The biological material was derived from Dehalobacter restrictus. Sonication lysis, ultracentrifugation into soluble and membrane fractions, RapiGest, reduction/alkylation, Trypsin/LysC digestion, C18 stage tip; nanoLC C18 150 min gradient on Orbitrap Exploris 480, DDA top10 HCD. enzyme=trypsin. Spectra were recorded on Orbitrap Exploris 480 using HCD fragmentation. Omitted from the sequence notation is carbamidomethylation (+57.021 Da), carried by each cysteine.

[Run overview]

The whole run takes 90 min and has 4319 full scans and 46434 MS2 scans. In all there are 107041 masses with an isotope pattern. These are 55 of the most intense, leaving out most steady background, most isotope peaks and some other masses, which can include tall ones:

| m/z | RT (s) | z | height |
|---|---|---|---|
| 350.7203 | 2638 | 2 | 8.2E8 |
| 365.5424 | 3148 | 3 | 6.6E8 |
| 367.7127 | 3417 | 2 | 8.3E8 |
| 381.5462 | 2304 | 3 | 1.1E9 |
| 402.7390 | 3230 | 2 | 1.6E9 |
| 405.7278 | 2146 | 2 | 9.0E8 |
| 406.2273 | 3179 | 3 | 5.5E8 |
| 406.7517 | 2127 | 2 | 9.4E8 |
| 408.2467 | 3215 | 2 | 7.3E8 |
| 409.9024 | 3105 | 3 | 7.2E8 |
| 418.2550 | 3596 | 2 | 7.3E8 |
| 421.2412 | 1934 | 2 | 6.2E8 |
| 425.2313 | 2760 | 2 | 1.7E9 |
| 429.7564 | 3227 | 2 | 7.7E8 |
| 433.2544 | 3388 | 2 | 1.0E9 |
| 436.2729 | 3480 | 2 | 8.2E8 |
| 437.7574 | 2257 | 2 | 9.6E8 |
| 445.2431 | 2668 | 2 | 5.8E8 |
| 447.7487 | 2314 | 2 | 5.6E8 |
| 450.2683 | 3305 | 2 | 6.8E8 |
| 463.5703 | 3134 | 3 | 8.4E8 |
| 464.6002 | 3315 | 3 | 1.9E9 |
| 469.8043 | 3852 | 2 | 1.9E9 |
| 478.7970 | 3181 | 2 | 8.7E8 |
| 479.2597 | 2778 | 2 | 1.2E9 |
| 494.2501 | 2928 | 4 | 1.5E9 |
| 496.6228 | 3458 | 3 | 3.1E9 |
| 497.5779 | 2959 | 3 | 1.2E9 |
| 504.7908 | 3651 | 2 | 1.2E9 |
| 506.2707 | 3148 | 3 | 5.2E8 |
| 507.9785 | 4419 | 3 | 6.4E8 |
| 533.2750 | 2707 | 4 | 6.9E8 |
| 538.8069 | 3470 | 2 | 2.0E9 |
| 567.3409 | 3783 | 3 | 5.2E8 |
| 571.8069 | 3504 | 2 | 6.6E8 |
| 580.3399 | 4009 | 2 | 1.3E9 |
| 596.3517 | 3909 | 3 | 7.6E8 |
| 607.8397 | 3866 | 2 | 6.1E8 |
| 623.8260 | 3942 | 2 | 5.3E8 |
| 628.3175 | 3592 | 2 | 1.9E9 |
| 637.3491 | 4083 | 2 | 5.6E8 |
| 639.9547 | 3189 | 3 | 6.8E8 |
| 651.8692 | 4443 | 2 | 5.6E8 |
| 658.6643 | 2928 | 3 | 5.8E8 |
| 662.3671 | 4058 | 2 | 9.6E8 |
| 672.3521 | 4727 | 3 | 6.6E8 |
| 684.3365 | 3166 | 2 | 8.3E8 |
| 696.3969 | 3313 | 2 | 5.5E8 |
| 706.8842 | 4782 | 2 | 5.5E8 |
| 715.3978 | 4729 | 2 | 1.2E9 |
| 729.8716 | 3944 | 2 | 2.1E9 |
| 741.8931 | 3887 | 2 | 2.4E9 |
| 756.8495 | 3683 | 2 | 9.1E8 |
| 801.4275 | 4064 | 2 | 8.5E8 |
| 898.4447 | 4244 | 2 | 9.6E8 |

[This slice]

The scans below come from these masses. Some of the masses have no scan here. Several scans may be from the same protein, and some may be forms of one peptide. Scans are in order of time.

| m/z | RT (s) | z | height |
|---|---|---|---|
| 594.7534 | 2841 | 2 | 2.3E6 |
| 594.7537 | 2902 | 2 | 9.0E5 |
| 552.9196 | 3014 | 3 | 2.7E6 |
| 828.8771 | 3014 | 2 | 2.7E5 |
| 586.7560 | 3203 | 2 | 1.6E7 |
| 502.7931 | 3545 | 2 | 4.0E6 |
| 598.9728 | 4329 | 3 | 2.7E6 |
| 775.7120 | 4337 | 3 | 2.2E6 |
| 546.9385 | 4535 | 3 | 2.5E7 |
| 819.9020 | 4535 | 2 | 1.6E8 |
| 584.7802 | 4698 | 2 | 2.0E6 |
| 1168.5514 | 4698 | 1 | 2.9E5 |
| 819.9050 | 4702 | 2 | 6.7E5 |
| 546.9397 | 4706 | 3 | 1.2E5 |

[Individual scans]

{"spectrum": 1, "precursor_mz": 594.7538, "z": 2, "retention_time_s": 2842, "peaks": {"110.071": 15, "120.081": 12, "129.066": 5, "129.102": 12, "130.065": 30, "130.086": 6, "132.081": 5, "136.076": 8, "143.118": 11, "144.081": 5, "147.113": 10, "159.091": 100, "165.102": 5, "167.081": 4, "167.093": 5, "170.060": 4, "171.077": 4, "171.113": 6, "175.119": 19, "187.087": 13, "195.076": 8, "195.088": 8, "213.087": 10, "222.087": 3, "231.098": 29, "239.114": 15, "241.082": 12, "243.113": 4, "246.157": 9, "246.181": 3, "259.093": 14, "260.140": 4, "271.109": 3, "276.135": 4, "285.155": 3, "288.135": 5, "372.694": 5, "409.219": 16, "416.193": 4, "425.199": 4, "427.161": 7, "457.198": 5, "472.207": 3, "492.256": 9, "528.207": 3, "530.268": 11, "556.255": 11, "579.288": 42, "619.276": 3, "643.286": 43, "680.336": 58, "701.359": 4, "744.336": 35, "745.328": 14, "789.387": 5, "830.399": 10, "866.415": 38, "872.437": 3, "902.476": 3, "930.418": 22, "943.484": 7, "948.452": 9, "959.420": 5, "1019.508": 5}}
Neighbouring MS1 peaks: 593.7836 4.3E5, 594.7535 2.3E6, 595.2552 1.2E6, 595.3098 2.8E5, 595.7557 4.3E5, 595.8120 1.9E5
Peak labels:
* 136.076 = immonium Y
* 159.091 = immonium W
* 175.119 = y1
* 231.098 = a2
* 241.082 = b2-H2O
* 246.157 = y2
* 259.093 = b2
* 260.140 = internal WT-CO
* 288.135 = internal WT
* 409.219 = y3
* 427.161 = b3-H2O
* 457.198 = y7-NH3 2+
* 492.256 = y4-CH4SO
* 528.207 = b4-H2O
* 556.255 = y4
* 579.288 = y5-CH4SO
* 643.286 = y5
* 680.336 = y6-CH4SO
* 744.336 = y6
* 866.415 = y7-CH4SO
* 930.418 = y7
Candidate peptides:
1) EEWTSM[Oxidation]YAR | almost certain, 99%
Protein: Rubrerythrin family protein (GQ588_04790, A0A857DHP0)

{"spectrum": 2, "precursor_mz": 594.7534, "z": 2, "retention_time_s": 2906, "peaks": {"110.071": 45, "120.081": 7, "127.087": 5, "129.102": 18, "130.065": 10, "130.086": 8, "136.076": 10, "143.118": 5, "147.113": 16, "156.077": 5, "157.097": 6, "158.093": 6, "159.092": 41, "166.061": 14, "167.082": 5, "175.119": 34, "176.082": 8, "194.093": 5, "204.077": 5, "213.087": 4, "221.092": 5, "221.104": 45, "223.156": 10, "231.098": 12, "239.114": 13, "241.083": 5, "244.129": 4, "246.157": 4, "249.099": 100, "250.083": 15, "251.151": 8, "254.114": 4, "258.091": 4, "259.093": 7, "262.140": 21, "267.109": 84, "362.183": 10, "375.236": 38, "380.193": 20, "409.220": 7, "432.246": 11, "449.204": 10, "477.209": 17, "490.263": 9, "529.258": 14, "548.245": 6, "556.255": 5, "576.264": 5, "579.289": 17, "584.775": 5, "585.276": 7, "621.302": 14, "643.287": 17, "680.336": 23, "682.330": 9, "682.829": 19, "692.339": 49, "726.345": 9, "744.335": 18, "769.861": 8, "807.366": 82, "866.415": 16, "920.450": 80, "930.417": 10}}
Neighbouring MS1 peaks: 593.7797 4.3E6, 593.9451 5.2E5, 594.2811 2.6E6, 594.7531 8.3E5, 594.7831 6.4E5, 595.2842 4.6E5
Same precursor as scan 1. Recurring here: scan 1's b2, y1, y2, y3, y4, y5, y6 and y7.
Peak labels:
* 136.076 = immonium Y
* 158.093 = y1-NH3
* 159.092 = immonium W
* 175.119 = y1
* 231.098 = a2
* 241.083 = b2-H2O
* 246.157 = y2
* 259.093 = b2
* 409.220 = y3
* 556.255 = y4
* 579.289 = y5-CH4SO
* 643.287 = y5
* 680.336 = y6-CH4SO
* 744.335 = y6
* 866.415 = y7-CH4SO
* 930.417 = y7
Candidate peptides:
1) EEWTSM[Oxidation]YAR | almost certain, 99%
Protein: Rubrerythrin family protein (GQ588_04790, A0A857DHP0)
Looks chimeric with: EHLDAMDSLR [z=2] - b2 267.109, y3 375.236, b3 380.193, y4 490.263, y5 621.302, y6 692.339, y7 807.366, y8 920.450

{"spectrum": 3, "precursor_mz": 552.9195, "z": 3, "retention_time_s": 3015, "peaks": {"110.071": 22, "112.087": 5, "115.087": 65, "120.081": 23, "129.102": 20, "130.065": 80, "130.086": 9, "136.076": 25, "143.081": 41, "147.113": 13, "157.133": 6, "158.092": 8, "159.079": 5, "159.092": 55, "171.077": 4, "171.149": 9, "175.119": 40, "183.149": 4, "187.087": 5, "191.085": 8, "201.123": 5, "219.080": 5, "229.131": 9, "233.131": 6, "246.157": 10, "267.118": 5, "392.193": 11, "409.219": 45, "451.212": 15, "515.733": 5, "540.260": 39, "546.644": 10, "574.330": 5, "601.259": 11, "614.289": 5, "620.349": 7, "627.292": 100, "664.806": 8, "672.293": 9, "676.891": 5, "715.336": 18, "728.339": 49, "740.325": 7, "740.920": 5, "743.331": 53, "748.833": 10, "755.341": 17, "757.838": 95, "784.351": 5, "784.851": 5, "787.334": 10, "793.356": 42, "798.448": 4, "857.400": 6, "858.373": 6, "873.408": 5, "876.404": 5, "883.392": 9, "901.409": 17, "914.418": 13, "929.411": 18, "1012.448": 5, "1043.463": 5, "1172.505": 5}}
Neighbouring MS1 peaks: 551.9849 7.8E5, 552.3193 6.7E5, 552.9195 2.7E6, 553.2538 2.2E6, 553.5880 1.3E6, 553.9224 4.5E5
Against scan 1, this peptide measures about 468.24 Da heavier. Recurring here: that scan's y1, y2 and y3.
Peak labels:
* 112.087 = immonium R-NH3
* 115.087 = a2
* 136.076 = immonium Y
* 143.081 = b2
* 158.092 = y1-NH3
* 159.092 = immonium W
* 175.119 = y1
* 191.085 = internal SM-CO
* 219.080 = internal SM
* 229.131 = y2-NH3
* 246.157 = y2
* 392.193 = y3-NH3
* 409.219 = y3
* 515.733 = b9 2+
* 540.260 = y4
* 614.289 = b6
* 627.292 = y5
* 664.806 = y10 2+
* 715.336 = a7
* 728.339 = y6
* 743.331 = b7
* 748.833 = y12-H2O 2+
* 757.838 = y12 2+
* 784.351 = y13-H2O 2+
* 784.851 = y13-NH3 2+
* 793.356 = y13 2+
* 914.418 = y7
* 929.411 = b8
* 1012.448 = b9-H2O
* 1043.463 = y8
* 1172.505 = y9
Candidate peptides:
1) AAGEREEWTSMYAR | almost certain, 99%
Protein: Rubrerythrin family protein (GQ588_04790, A0A857DHP0)

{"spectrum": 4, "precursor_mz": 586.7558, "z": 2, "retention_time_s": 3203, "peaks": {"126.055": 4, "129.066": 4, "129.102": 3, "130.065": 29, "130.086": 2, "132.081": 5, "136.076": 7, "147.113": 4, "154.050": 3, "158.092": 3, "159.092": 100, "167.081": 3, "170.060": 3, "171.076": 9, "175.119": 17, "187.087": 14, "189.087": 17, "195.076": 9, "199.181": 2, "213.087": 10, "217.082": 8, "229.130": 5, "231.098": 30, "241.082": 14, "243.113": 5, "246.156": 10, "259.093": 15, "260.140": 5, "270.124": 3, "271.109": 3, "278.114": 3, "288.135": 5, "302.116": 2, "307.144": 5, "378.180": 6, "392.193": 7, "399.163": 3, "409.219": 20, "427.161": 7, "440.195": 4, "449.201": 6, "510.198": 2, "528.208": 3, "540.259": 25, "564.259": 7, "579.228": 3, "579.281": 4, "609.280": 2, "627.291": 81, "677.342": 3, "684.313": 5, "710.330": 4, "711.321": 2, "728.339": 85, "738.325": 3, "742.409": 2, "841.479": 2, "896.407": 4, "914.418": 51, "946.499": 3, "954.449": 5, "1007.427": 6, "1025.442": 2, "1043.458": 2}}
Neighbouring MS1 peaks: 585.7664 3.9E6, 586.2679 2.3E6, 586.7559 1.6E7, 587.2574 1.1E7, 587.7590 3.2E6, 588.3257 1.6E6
Relative to scan 2, the neutral mass is about 16.00 Da lighter. The peaks in common include that scan's b2, y1, y2 and y3. Shifted by that mass: scan 2's y4 to 540.259, y5 to 627.291, y6 to 728.339, y7 to 914.418.
Peak labels:
* 136.076 = immonium Y
* 158.092 = y1-NH3
* 159.092 = immonium W
* 171.076 = internal TS-H2O
* 175.119 = y1
* 189.087 = internal TS
* 229.130 = y2-NH3
* 231.098 = a2
* 241.082 = b2-H2O
* 246.156 = y2
* 259.093 = b2
* 260.140 = internal WT-CO
* 270.124 = internal WT-H2O
* 288.135 = internal WT
* 392.193 = y3-NH3
* 409.219 = y3
* 427.161 = b3-H2O
* 449.201 = y7-NH3 2+
* 528.208 = b4-H2O
* 540.259 = y4
* 609.280 = y5-H2O
* 627.291 = y5
* 710.330 = y6-H2O
* 728.339 = y6
* 896.407 = y7-H2O
* 914.418 = y7
* 1025.442 = y8-H2O
* 1043.458 = y8
Candidate peptides:
1) EEWTSMYAR | almost certain, 99%
Protein: Rubrerythrin family protein (GQ588_04790, A0A857DHP0)
Looks chimeric with: SEGGYIWACK [z=2] - y1 147.113, b2 217.082, y2 307.144, y3 378.180, y4 564.259, y5 677.342, y8 954.449

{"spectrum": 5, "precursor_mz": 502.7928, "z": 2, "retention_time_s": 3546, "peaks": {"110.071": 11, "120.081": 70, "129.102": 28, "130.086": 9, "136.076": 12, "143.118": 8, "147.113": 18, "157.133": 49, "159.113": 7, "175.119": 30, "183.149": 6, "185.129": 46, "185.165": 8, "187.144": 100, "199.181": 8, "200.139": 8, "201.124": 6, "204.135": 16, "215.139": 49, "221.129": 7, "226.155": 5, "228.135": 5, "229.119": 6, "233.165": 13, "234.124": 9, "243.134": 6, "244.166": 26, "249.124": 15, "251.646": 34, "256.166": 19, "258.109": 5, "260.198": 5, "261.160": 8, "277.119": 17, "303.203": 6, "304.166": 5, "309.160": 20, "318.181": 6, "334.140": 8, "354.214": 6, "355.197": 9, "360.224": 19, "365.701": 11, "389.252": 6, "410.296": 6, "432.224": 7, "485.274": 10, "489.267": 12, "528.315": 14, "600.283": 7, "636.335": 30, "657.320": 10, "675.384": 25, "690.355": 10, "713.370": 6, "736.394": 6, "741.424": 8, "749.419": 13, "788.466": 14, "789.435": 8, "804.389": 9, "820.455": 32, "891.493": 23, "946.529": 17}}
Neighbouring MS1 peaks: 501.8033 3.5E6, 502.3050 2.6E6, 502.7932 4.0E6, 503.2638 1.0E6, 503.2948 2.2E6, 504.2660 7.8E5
Peak labels:
* 120.081 = immonium F
* 129.102 = y1-H2O
* 130.086 = y1-NH3
* 147.113 = y1
* 157.133 = a2
* 185.129 = b2
* 204.135 = y2
* 256.166 = b3
* 303.203 = y3
* 334.140 = internal FEG
* 360.224 = y4
* 489.267 = y5
* 636.335 = y6
* 749.419 = y7
* 820.455 = y8
* 891.493 = y9
Candidate peptides:
1) IAALFEGVGK | almost certain, 99%
Protein: Rubrerythrin family protein (GQ588_04790, A0A857DHP0)

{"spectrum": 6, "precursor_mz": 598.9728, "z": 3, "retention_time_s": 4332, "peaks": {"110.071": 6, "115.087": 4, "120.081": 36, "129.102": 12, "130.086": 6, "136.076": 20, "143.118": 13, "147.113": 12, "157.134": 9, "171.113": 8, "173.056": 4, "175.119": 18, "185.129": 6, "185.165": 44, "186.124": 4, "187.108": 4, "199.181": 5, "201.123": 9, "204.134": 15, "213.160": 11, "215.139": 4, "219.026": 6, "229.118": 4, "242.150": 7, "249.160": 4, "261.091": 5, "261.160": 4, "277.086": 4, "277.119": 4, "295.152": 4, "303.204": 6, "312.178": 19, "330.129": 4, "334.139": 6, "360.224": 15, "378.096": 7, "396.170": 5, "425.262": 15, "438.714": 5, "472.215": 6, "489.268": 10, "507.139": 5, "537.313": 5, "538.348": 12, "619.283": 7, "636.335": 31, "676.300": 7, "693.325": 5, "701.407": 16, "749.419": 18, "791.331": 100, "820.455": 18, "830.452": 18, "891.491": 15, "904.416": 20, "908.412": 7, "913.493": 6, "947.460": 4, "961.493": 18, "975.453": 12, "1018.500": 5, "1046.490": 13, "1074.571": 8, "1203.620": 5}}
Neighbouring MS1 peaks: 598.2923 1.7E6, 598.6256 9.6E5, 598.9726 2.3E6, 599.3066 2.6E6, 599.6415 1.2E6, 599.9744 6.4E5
Relative to scan 5, this peptide measures about 790.33 Da heavier. Shared peaks include that scan's y2, y3, y4, y5, y6, y7, y8 and y9. Shifted by that mass: scan 5's b2 to 975.453 (b9 here), b3 to 1046.490 (b10 here).
Peak labels:
* 120.081 = immonium F
* 129.102 = y1-H2O
* 130.086 = y1-NH3
* 147.113 = y1
* 157.134 = internal IA-CO
* 173.056 = internal GD
* 185.129 = internal IA
* 186.124 = y2-H2O
* 187.108 = y2-NH3
* 201.123 = internal DI-CO
* 204.134 = y2
* 229.118 = internal DI
* 261.160 = internal LF
* 277.119 = internal FE
* 303.204 = y3
* 334.139 = internal EGF
* 360.224 = y4
* 396.170 = b7 2+
* 472.215 = b4
* 489.268 = y5
* 619.283 = b5
* 636.335 = y6
* 676.300 = b6
* 749.419 = y7
* 791.331 = b7
* 820.455 = y8
* 891.491 = y9
* 904.416 = b8
* 947.460 = a9
* 975.453 = b9
* 1018.500 = a10
* 1046.490 = b10
Candidate peptides:
1) REEGFGDIAALFEGVGK | almost certain, 99%
Protein: Rubrerythrin family protein (GQ588_04790, A0A857DHP0)

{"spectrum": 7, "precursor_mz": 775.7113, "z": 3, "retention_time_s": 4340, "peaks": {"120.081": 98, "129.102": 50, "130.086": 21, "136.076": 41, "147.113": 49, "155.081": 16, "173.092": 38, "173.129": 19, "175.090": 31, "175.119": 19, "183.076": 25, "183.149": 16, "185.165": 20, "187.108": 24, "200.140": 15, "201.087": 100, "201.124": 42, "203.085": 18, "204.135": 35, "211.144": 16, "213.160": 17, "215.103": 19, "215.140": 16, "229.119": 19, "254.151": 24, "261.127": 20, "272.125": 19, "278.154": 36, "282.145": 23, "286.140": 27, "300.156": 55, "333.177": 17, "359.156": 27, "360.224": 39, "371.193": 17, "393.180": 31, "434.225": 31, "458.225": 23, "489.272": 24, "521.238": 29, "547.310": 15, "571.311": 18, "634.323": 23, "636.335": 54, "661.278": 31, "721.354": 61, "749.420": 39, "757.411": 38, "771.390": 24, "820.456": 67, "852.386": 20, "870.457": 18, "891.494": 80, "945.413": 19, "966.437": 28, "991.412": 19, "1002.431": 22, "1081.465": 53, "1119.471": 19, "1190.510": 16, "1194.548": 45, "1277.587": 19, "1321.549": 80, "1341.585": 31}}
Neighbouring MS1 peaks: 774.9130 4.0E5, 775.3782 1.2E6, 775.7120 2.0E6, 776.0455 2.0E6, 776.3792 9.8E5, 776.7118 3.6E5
Relative to scan 6, the neutral mass is about 530.22 Da heavier. The peaks in common include that scan's y1, y2, y4, y5, y6, y7, y8 and y9. Shifted by that mass, divided by the ion's charge: that scan's b4 to 1002.431 (b9 here), b7 to 1321.549 (b12 here), b7 2+ to 661.278 (b12 2+ here).
Peak labels:
* 120.081 = immonium F
* 129.102 = y1-H2O
* 130.086 = y1-NH3
* 147.113 = y1
* 175.090 = a2
* 187.108 = y2-NH3
* 203.085 = b2
* 204.135 = y2
* 286.140 = internal GDI
* 360.224 = y4
* 371.193 = internal DIAA
* 489.272 = y5
* 636.335 = y6
* 661.278 = b12 2+
* 749.420 = y7
* 820.456 = y8
* 891.494 = y9
* 945.413 = b8
* 1002.431 = b9
* 1321.549 = b12
Candidate peptides:
1) MAQEAREEGFGDIAALFEGVGK | almost certain, 99%
Protein: Rubrerythrin family protein (GQ588_04790, A0A857DHP0)
Looks chimeric with: EAVLSGVDVIM[Oxidation]LDNMSLQDMK [z=3] - b2 201.087, y2 278.154, b3 300.156, y3 393.180, y4 521.238, y5 634.323, y6 721.354, b8 771.390, b9 870.457, y8 966.437, y9 1081.465, y10 1194.548, y11 1341.585

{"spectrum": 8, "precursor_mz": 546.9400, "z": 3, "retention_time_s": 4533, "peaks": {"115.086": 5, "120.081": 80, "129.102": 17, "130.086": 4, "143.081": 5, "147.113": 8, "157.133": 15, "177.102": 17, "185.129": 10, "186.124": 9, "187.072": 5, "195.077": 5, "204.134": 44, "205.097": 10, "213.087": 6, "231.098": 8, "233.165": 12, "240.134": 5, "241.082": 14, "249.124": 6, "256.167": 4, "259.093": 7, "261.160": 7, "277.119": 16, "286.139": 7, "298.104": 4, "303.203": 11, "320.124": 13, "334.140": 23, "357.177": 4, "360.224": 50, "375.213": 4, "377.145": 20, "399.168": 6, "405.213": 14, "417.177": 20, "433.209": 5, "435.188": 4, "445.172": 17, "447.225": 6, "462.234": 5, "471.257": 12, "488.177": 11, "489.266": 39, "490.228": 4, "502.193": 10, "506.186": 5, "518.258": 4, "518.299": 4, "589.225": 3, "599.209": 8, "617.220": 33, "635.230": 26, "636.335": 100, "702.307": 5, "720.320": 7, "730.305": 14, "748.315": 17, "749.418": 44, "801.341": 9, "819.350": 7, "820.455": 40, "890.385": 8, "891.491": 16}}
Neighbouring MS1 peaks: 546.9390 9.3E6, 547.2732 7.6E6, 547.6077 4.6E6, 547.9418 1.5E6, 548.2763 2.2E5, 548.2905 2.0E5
Relative to scan 6, the neutral mass is about 156.10 Da lighter. Recurring here: scan 6's y2, y3, y4, y5, y6, y7, y8 and y9. Shifted by that mass: scan 6's b7 to 635.230 (b6 here), b8 to 748.315 (b7 here), b9 to 819.350 (b8 here), b10 to 890.385 (b9 here).
Peak labels:
* 115.086 = internal AA-CO
* 120.081 = immonium F
* 129.102 = y1-H2O
* 130.086 = y1-NH3
* 143.081 = internal AA
* 147.113 = y1
* 157.133 = internal IA-CO
* 177.102 = internal GF-CO
* 185.129 = internal IA
* 186.124 = y2-H2O
* 187.072 = internal EG
* 204.134 = y2
* 205.097 = internal GF
* 231.098 = a2
* 233.165 = internal LF-CO
* 241.082 = b2-H2O
* 249.124 = internal FE-CO
* 256.167 = internal IAA
* 259.093 = b2
* 261.160 = internal LF
* 277.119 = internal FE
* 286.139 = internal GDI
* 298.104 = b3-H2O
* 303.203 = y3
* 320.124 = internal FGD
* 334.140 = internal EGF
* 357.177 = internal GDIA
* 360.224 = y4
* 375.213 = y7 2+
* 377.145 = internal GFGD
* 433.209 = internal FGDI
* 445.172 = b4-H2O
* 447.225 = internal LFEG
* 471.257 = y5-H2O
* 489.266 = y5
* 502.193 = b5-H2O
* 617.220 = b6-H2O
* 635.230 = b6
* 636.335 = y6
* 720.320 = a7
* 730.305 = b7-H2O
* 748.315 = b7
* 749.418 = y7
* 801.341 = b8-H2O
* 819.350 = b8
* 820.455 = y8
* 890.385 = b9
* 891.491 = y9
Candidate peptides:
1) EEGFGDIAALFEGVGK | almost certain, 99%
Protein: Rubrerythrin family protein (GQ588_04790, A0A857DHP0)

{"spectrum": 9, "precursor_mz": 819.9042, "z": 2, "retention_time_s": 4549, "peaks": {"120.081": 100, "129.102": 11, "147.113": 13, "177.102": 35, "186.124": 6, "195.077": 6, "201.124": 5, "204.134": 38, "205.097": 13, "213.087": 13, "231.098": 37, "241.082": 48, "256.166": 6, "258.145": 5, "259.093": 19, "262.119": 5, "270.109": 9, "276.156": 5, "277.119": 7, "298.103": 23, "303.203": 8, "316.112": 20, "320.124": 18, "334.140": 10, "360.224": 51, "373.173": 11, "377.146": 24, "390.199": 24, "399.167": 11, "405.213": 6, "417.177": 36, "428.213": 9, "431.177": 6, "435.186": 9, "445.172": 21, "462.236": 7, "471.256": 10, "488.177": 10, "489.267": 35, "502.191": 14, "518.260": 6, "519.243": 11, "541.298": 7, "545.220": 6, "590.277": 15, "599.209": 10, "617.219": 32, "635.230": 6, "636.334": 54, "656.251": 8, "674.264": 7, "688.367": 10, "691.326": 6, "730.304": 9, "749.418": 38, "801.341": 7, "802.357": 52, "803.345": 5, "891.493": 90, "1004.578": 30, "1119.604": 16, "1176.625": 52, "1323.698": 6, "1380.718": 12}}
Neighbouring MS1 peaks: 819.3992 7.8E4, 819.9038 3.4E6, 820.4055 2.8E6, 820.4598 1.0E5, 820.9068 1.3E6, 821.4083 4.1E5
The same neutral mass as scan 8, at another charge and at about the same time. The peaks in common include scan 8's y1, y2, y3, y4, y5, y6, y7 and y9.
Peak labels:
* 120.081 = immonium F
* 129.102 = y1-H2O
* 147.113 = y1
* 177.102 = internal GF-CO
* 186.124 = y2-H2O
* 204.134 = y2
* 205.097 = internal GF
* 231.098 = a2
* 241.082 = b2-H2O
* 256.166 = internal IAA
* 259.093 = b2
* 262.119 = internal GFG
* 277.119 = internal FE
* 298.103 = b3-H2O
* 303.203 = y3
* 316.112 = b3
* 320.124 = internal FGD
* 334.140 = internal EGF
* 360.224 = y4
* 377.146 = internal GFGD
* 390.199 = internal LFE
* 445.172 = b4-H2O
* 471.256 = y5-H2O
* 489.267 = y5
* 502.191 = b5-H2O
* 617.219 = b6-H2O
* 635.230 = b6
* 636.334 = y6
* 730.304 = b7-H2O
* 749.418 = y7
* 801.341 = b8-H2O
* 891.493 = y9
* 1004.578 = y10
* 1119.604 = y11
* 1176.625 = y12
* 1323.698 = y13
* 1380.718 = y14
Candidate peptides:
1) EEGFGDIAALFEGVGK | almost certain, 99%
Protein: Rubrerythrin family protein (GQ588_04790, A0A857DHP0)

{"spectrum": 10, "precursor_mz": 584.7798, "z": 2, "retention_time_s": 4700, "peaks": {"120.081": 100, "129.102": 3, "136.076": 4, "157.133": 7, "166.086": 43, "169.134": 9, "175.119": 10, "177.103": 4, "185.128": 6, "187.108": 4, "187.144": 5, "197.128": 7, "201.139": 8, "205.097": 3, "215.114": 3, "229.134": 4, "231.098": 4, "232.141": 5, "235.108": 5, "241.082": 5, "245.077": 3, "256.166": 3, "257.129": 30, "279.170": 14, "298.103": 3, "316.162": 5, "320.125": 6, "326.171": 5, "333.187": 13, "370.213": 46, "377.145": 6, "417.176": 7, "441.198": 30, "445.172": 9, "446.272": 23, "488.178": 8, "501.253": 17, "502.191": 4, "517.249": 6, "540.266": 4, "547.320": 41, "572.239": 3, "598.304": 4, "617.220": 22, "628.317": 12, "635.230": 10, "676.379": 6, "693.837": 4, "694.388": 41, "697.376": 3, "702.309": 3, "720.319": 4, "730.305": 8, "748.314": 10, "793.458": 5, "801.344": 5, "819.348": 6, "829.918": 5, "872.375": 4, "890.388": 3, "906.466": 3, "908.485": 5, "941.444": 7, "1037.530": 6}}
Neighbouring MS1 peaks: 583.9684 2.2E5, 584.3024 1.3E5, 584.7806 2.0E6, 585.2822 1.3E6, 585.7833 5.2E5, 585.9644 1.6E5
Relative to scan 9, the neutral mass is about 470.25 Da lighter. The peaks in common include that scan's b6. Shifted by that mass: that scan's y6 to 166.086 (y1 here), y7 to 279.170 (y2 here).
Peak labels:
* 120.081 = immonium F
* 166.086 = y1
* 231.098 = a2
* 241.082 = b2-H2O
* 256.166 = internal IAA
* 279.170 = y2
* 298.103 = b3-H2O
* 320.125 = internal FGD
* 377.145 = internal GFGD
* 445.172 = b4-H2O
* 502.191 = b5-H2O
* 617.220 = b6-H2O
* 635.230 = b6
* 720.319 = a7
* 730.305 = b7-H2O
* 748.314 = b7
* 801.344 = b8-H2O
* 819.348 = b8
* 872.375 = b9-H2O
* 890.388 = b9
Candidate peptides:
1) EEGFGDIAALF | almost certain, 99%
Protein: Rubrerythrin family protein (GQ588_04790, A0A857DHP0)

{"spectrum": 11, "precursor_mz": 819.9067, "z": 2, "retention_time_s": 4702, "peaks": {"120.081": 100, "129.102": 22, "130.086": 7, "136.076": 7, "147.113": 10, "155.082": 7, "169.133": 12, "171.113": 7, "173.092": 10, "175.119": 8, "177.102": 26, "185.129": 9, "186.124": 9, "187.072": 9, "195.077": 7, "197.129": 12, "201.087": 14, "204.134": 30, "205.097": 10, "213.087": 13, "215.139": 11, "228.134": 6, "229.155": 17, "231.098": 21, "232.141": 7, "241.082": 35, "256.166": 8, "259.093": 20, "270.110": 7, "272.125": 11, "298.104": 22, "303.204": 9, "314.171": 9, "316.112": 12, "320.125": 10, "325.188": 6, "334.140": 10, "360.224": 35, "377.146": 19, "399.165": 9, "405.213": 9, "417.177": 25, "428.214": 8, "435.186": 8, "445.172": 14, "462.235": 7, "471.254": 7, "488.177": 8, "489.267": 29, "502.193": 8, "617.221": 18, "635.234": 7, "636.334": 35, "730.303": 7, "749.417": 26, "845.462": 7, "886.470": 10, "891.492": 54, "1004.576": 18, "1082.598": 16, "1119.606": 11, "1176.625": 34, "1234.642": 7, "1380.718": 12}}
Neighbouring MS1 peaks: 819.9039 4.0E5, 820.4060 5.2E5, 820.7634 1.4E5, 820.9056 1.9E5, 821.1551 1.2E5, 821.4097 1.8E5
The same neutral mass as scan 8, at another charge, but 3 min later. Shared peaks include scan 8's y1, y2, y3, y4, y5, y6, y7 and y9.
Peak labels:
* 120.081 = immonium F
* 129.102 = y1-H2O
* 130.086 = y1-NH3
* 147.113 = y1
* 177.102 = internal GF-CO
* 185.129 = internal IA
* 186.124 = y2-H2O
* 187.072 = internal EG
* 204.134 = y2
* 205.097 = internal GF
* 231.098 = a2
* 241.082 = b2-H2O
* 256.166 = internal IAA
* 259.093 = b2
* 298.104 = b3-H2O
* 303.204 = y3
* 316.112 = b3
* 320.125 = internal FGD
* 334.140 = internal EGF
* 360.224 = y4
* 377.146 = internal GFGD
* 445.172 = b4-H2O
* 471.254 = y5-H2O
* 489.267 = y5
* 502.193 = b5-H2O
* 617.221 = b6-H2O
* 635.234 = b6
* 636.334 = y6
* 730.303 = b7-H2O
* 749.417 = y7
* 891.492 = y9
* 1004.576 = y10
* 1119.606 = y11
* 1176.625 = y12
* 1380.718 = y14
Candidate peptides:
1) EEGFGDIAALFEGVGK | almost certain, 99%
Protein: Rubrerythrin family protein (GQ588_04790, A0A857DHP0)

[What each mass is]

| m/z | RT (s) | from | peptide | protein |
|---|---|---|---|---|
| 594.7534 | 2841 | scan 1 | EEWTSM[Oxidation]YAR | Rubrerythrin family protein (A0A857DHP0) |
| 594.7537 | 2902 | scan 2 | EEWTSM[Oxidation]YAR | Rubrerythrin family protein (A0A857DHP0) |
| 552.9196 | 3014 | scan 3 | AAGEREEWTSMYAR | Rubrerythrin family protein (A0A857DHP0) |
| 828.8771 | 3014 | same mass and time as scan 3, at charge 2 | AAGEREEWTSMYAR | Rubrerythrin family protein (A0A857DHP0) |
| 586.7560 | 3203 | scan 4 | EEWTSMYAR | Rubrerythrin family protein (A0A857DHP0) |
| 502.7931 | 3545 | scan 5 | IAALFEGVGK | Rubrerythrin family protein (A0A857DHP0) |
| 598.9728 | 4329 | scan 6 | REEGFGDIAALFEGVGK | Rubrerythrin family protein (A0A857DHP0) |
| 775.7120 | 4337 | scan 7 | MAQEAREEGFGDIAALFEGVGK | Rubrerythrin family protein (A0A857DHP0) |
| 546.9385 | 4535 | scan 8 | EEGFGDIAALFEGVGK | Rubrerythrin family protein (A0A857DHP0) |
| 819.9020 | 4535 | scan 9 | EEGFGDIAALFEGVGK | Rubrerythrin family protein (A0A857DHP0) |
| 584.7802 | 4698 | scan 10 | EEGFGDIAALF | Rubrerythrin family protein (A0A857DHP0) |
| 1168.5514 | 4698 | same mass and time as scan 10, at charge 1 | EEGFGDIAALF | Rubrerythrin family protein (A0A857DHP0) |
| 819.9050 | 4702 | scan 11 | EEGFGDIAALFEGVGK | Rubrerythrin family protein (A0A857DHP0) |
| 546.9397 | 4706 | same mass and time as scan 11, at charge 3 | EEGFGDIAALFEGVGK | Rubrerythrin family protein (A0A857DHP0) |

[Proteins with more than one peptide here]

- Scans 1, 2, 3, 4, 5, 6, 7, 8, 9, 10 and 11: 7 peptides of Rubrerythrin family protein (GQ588_04790, A0A857DHP0). These scans cover residues 78-113 of its 178 residues.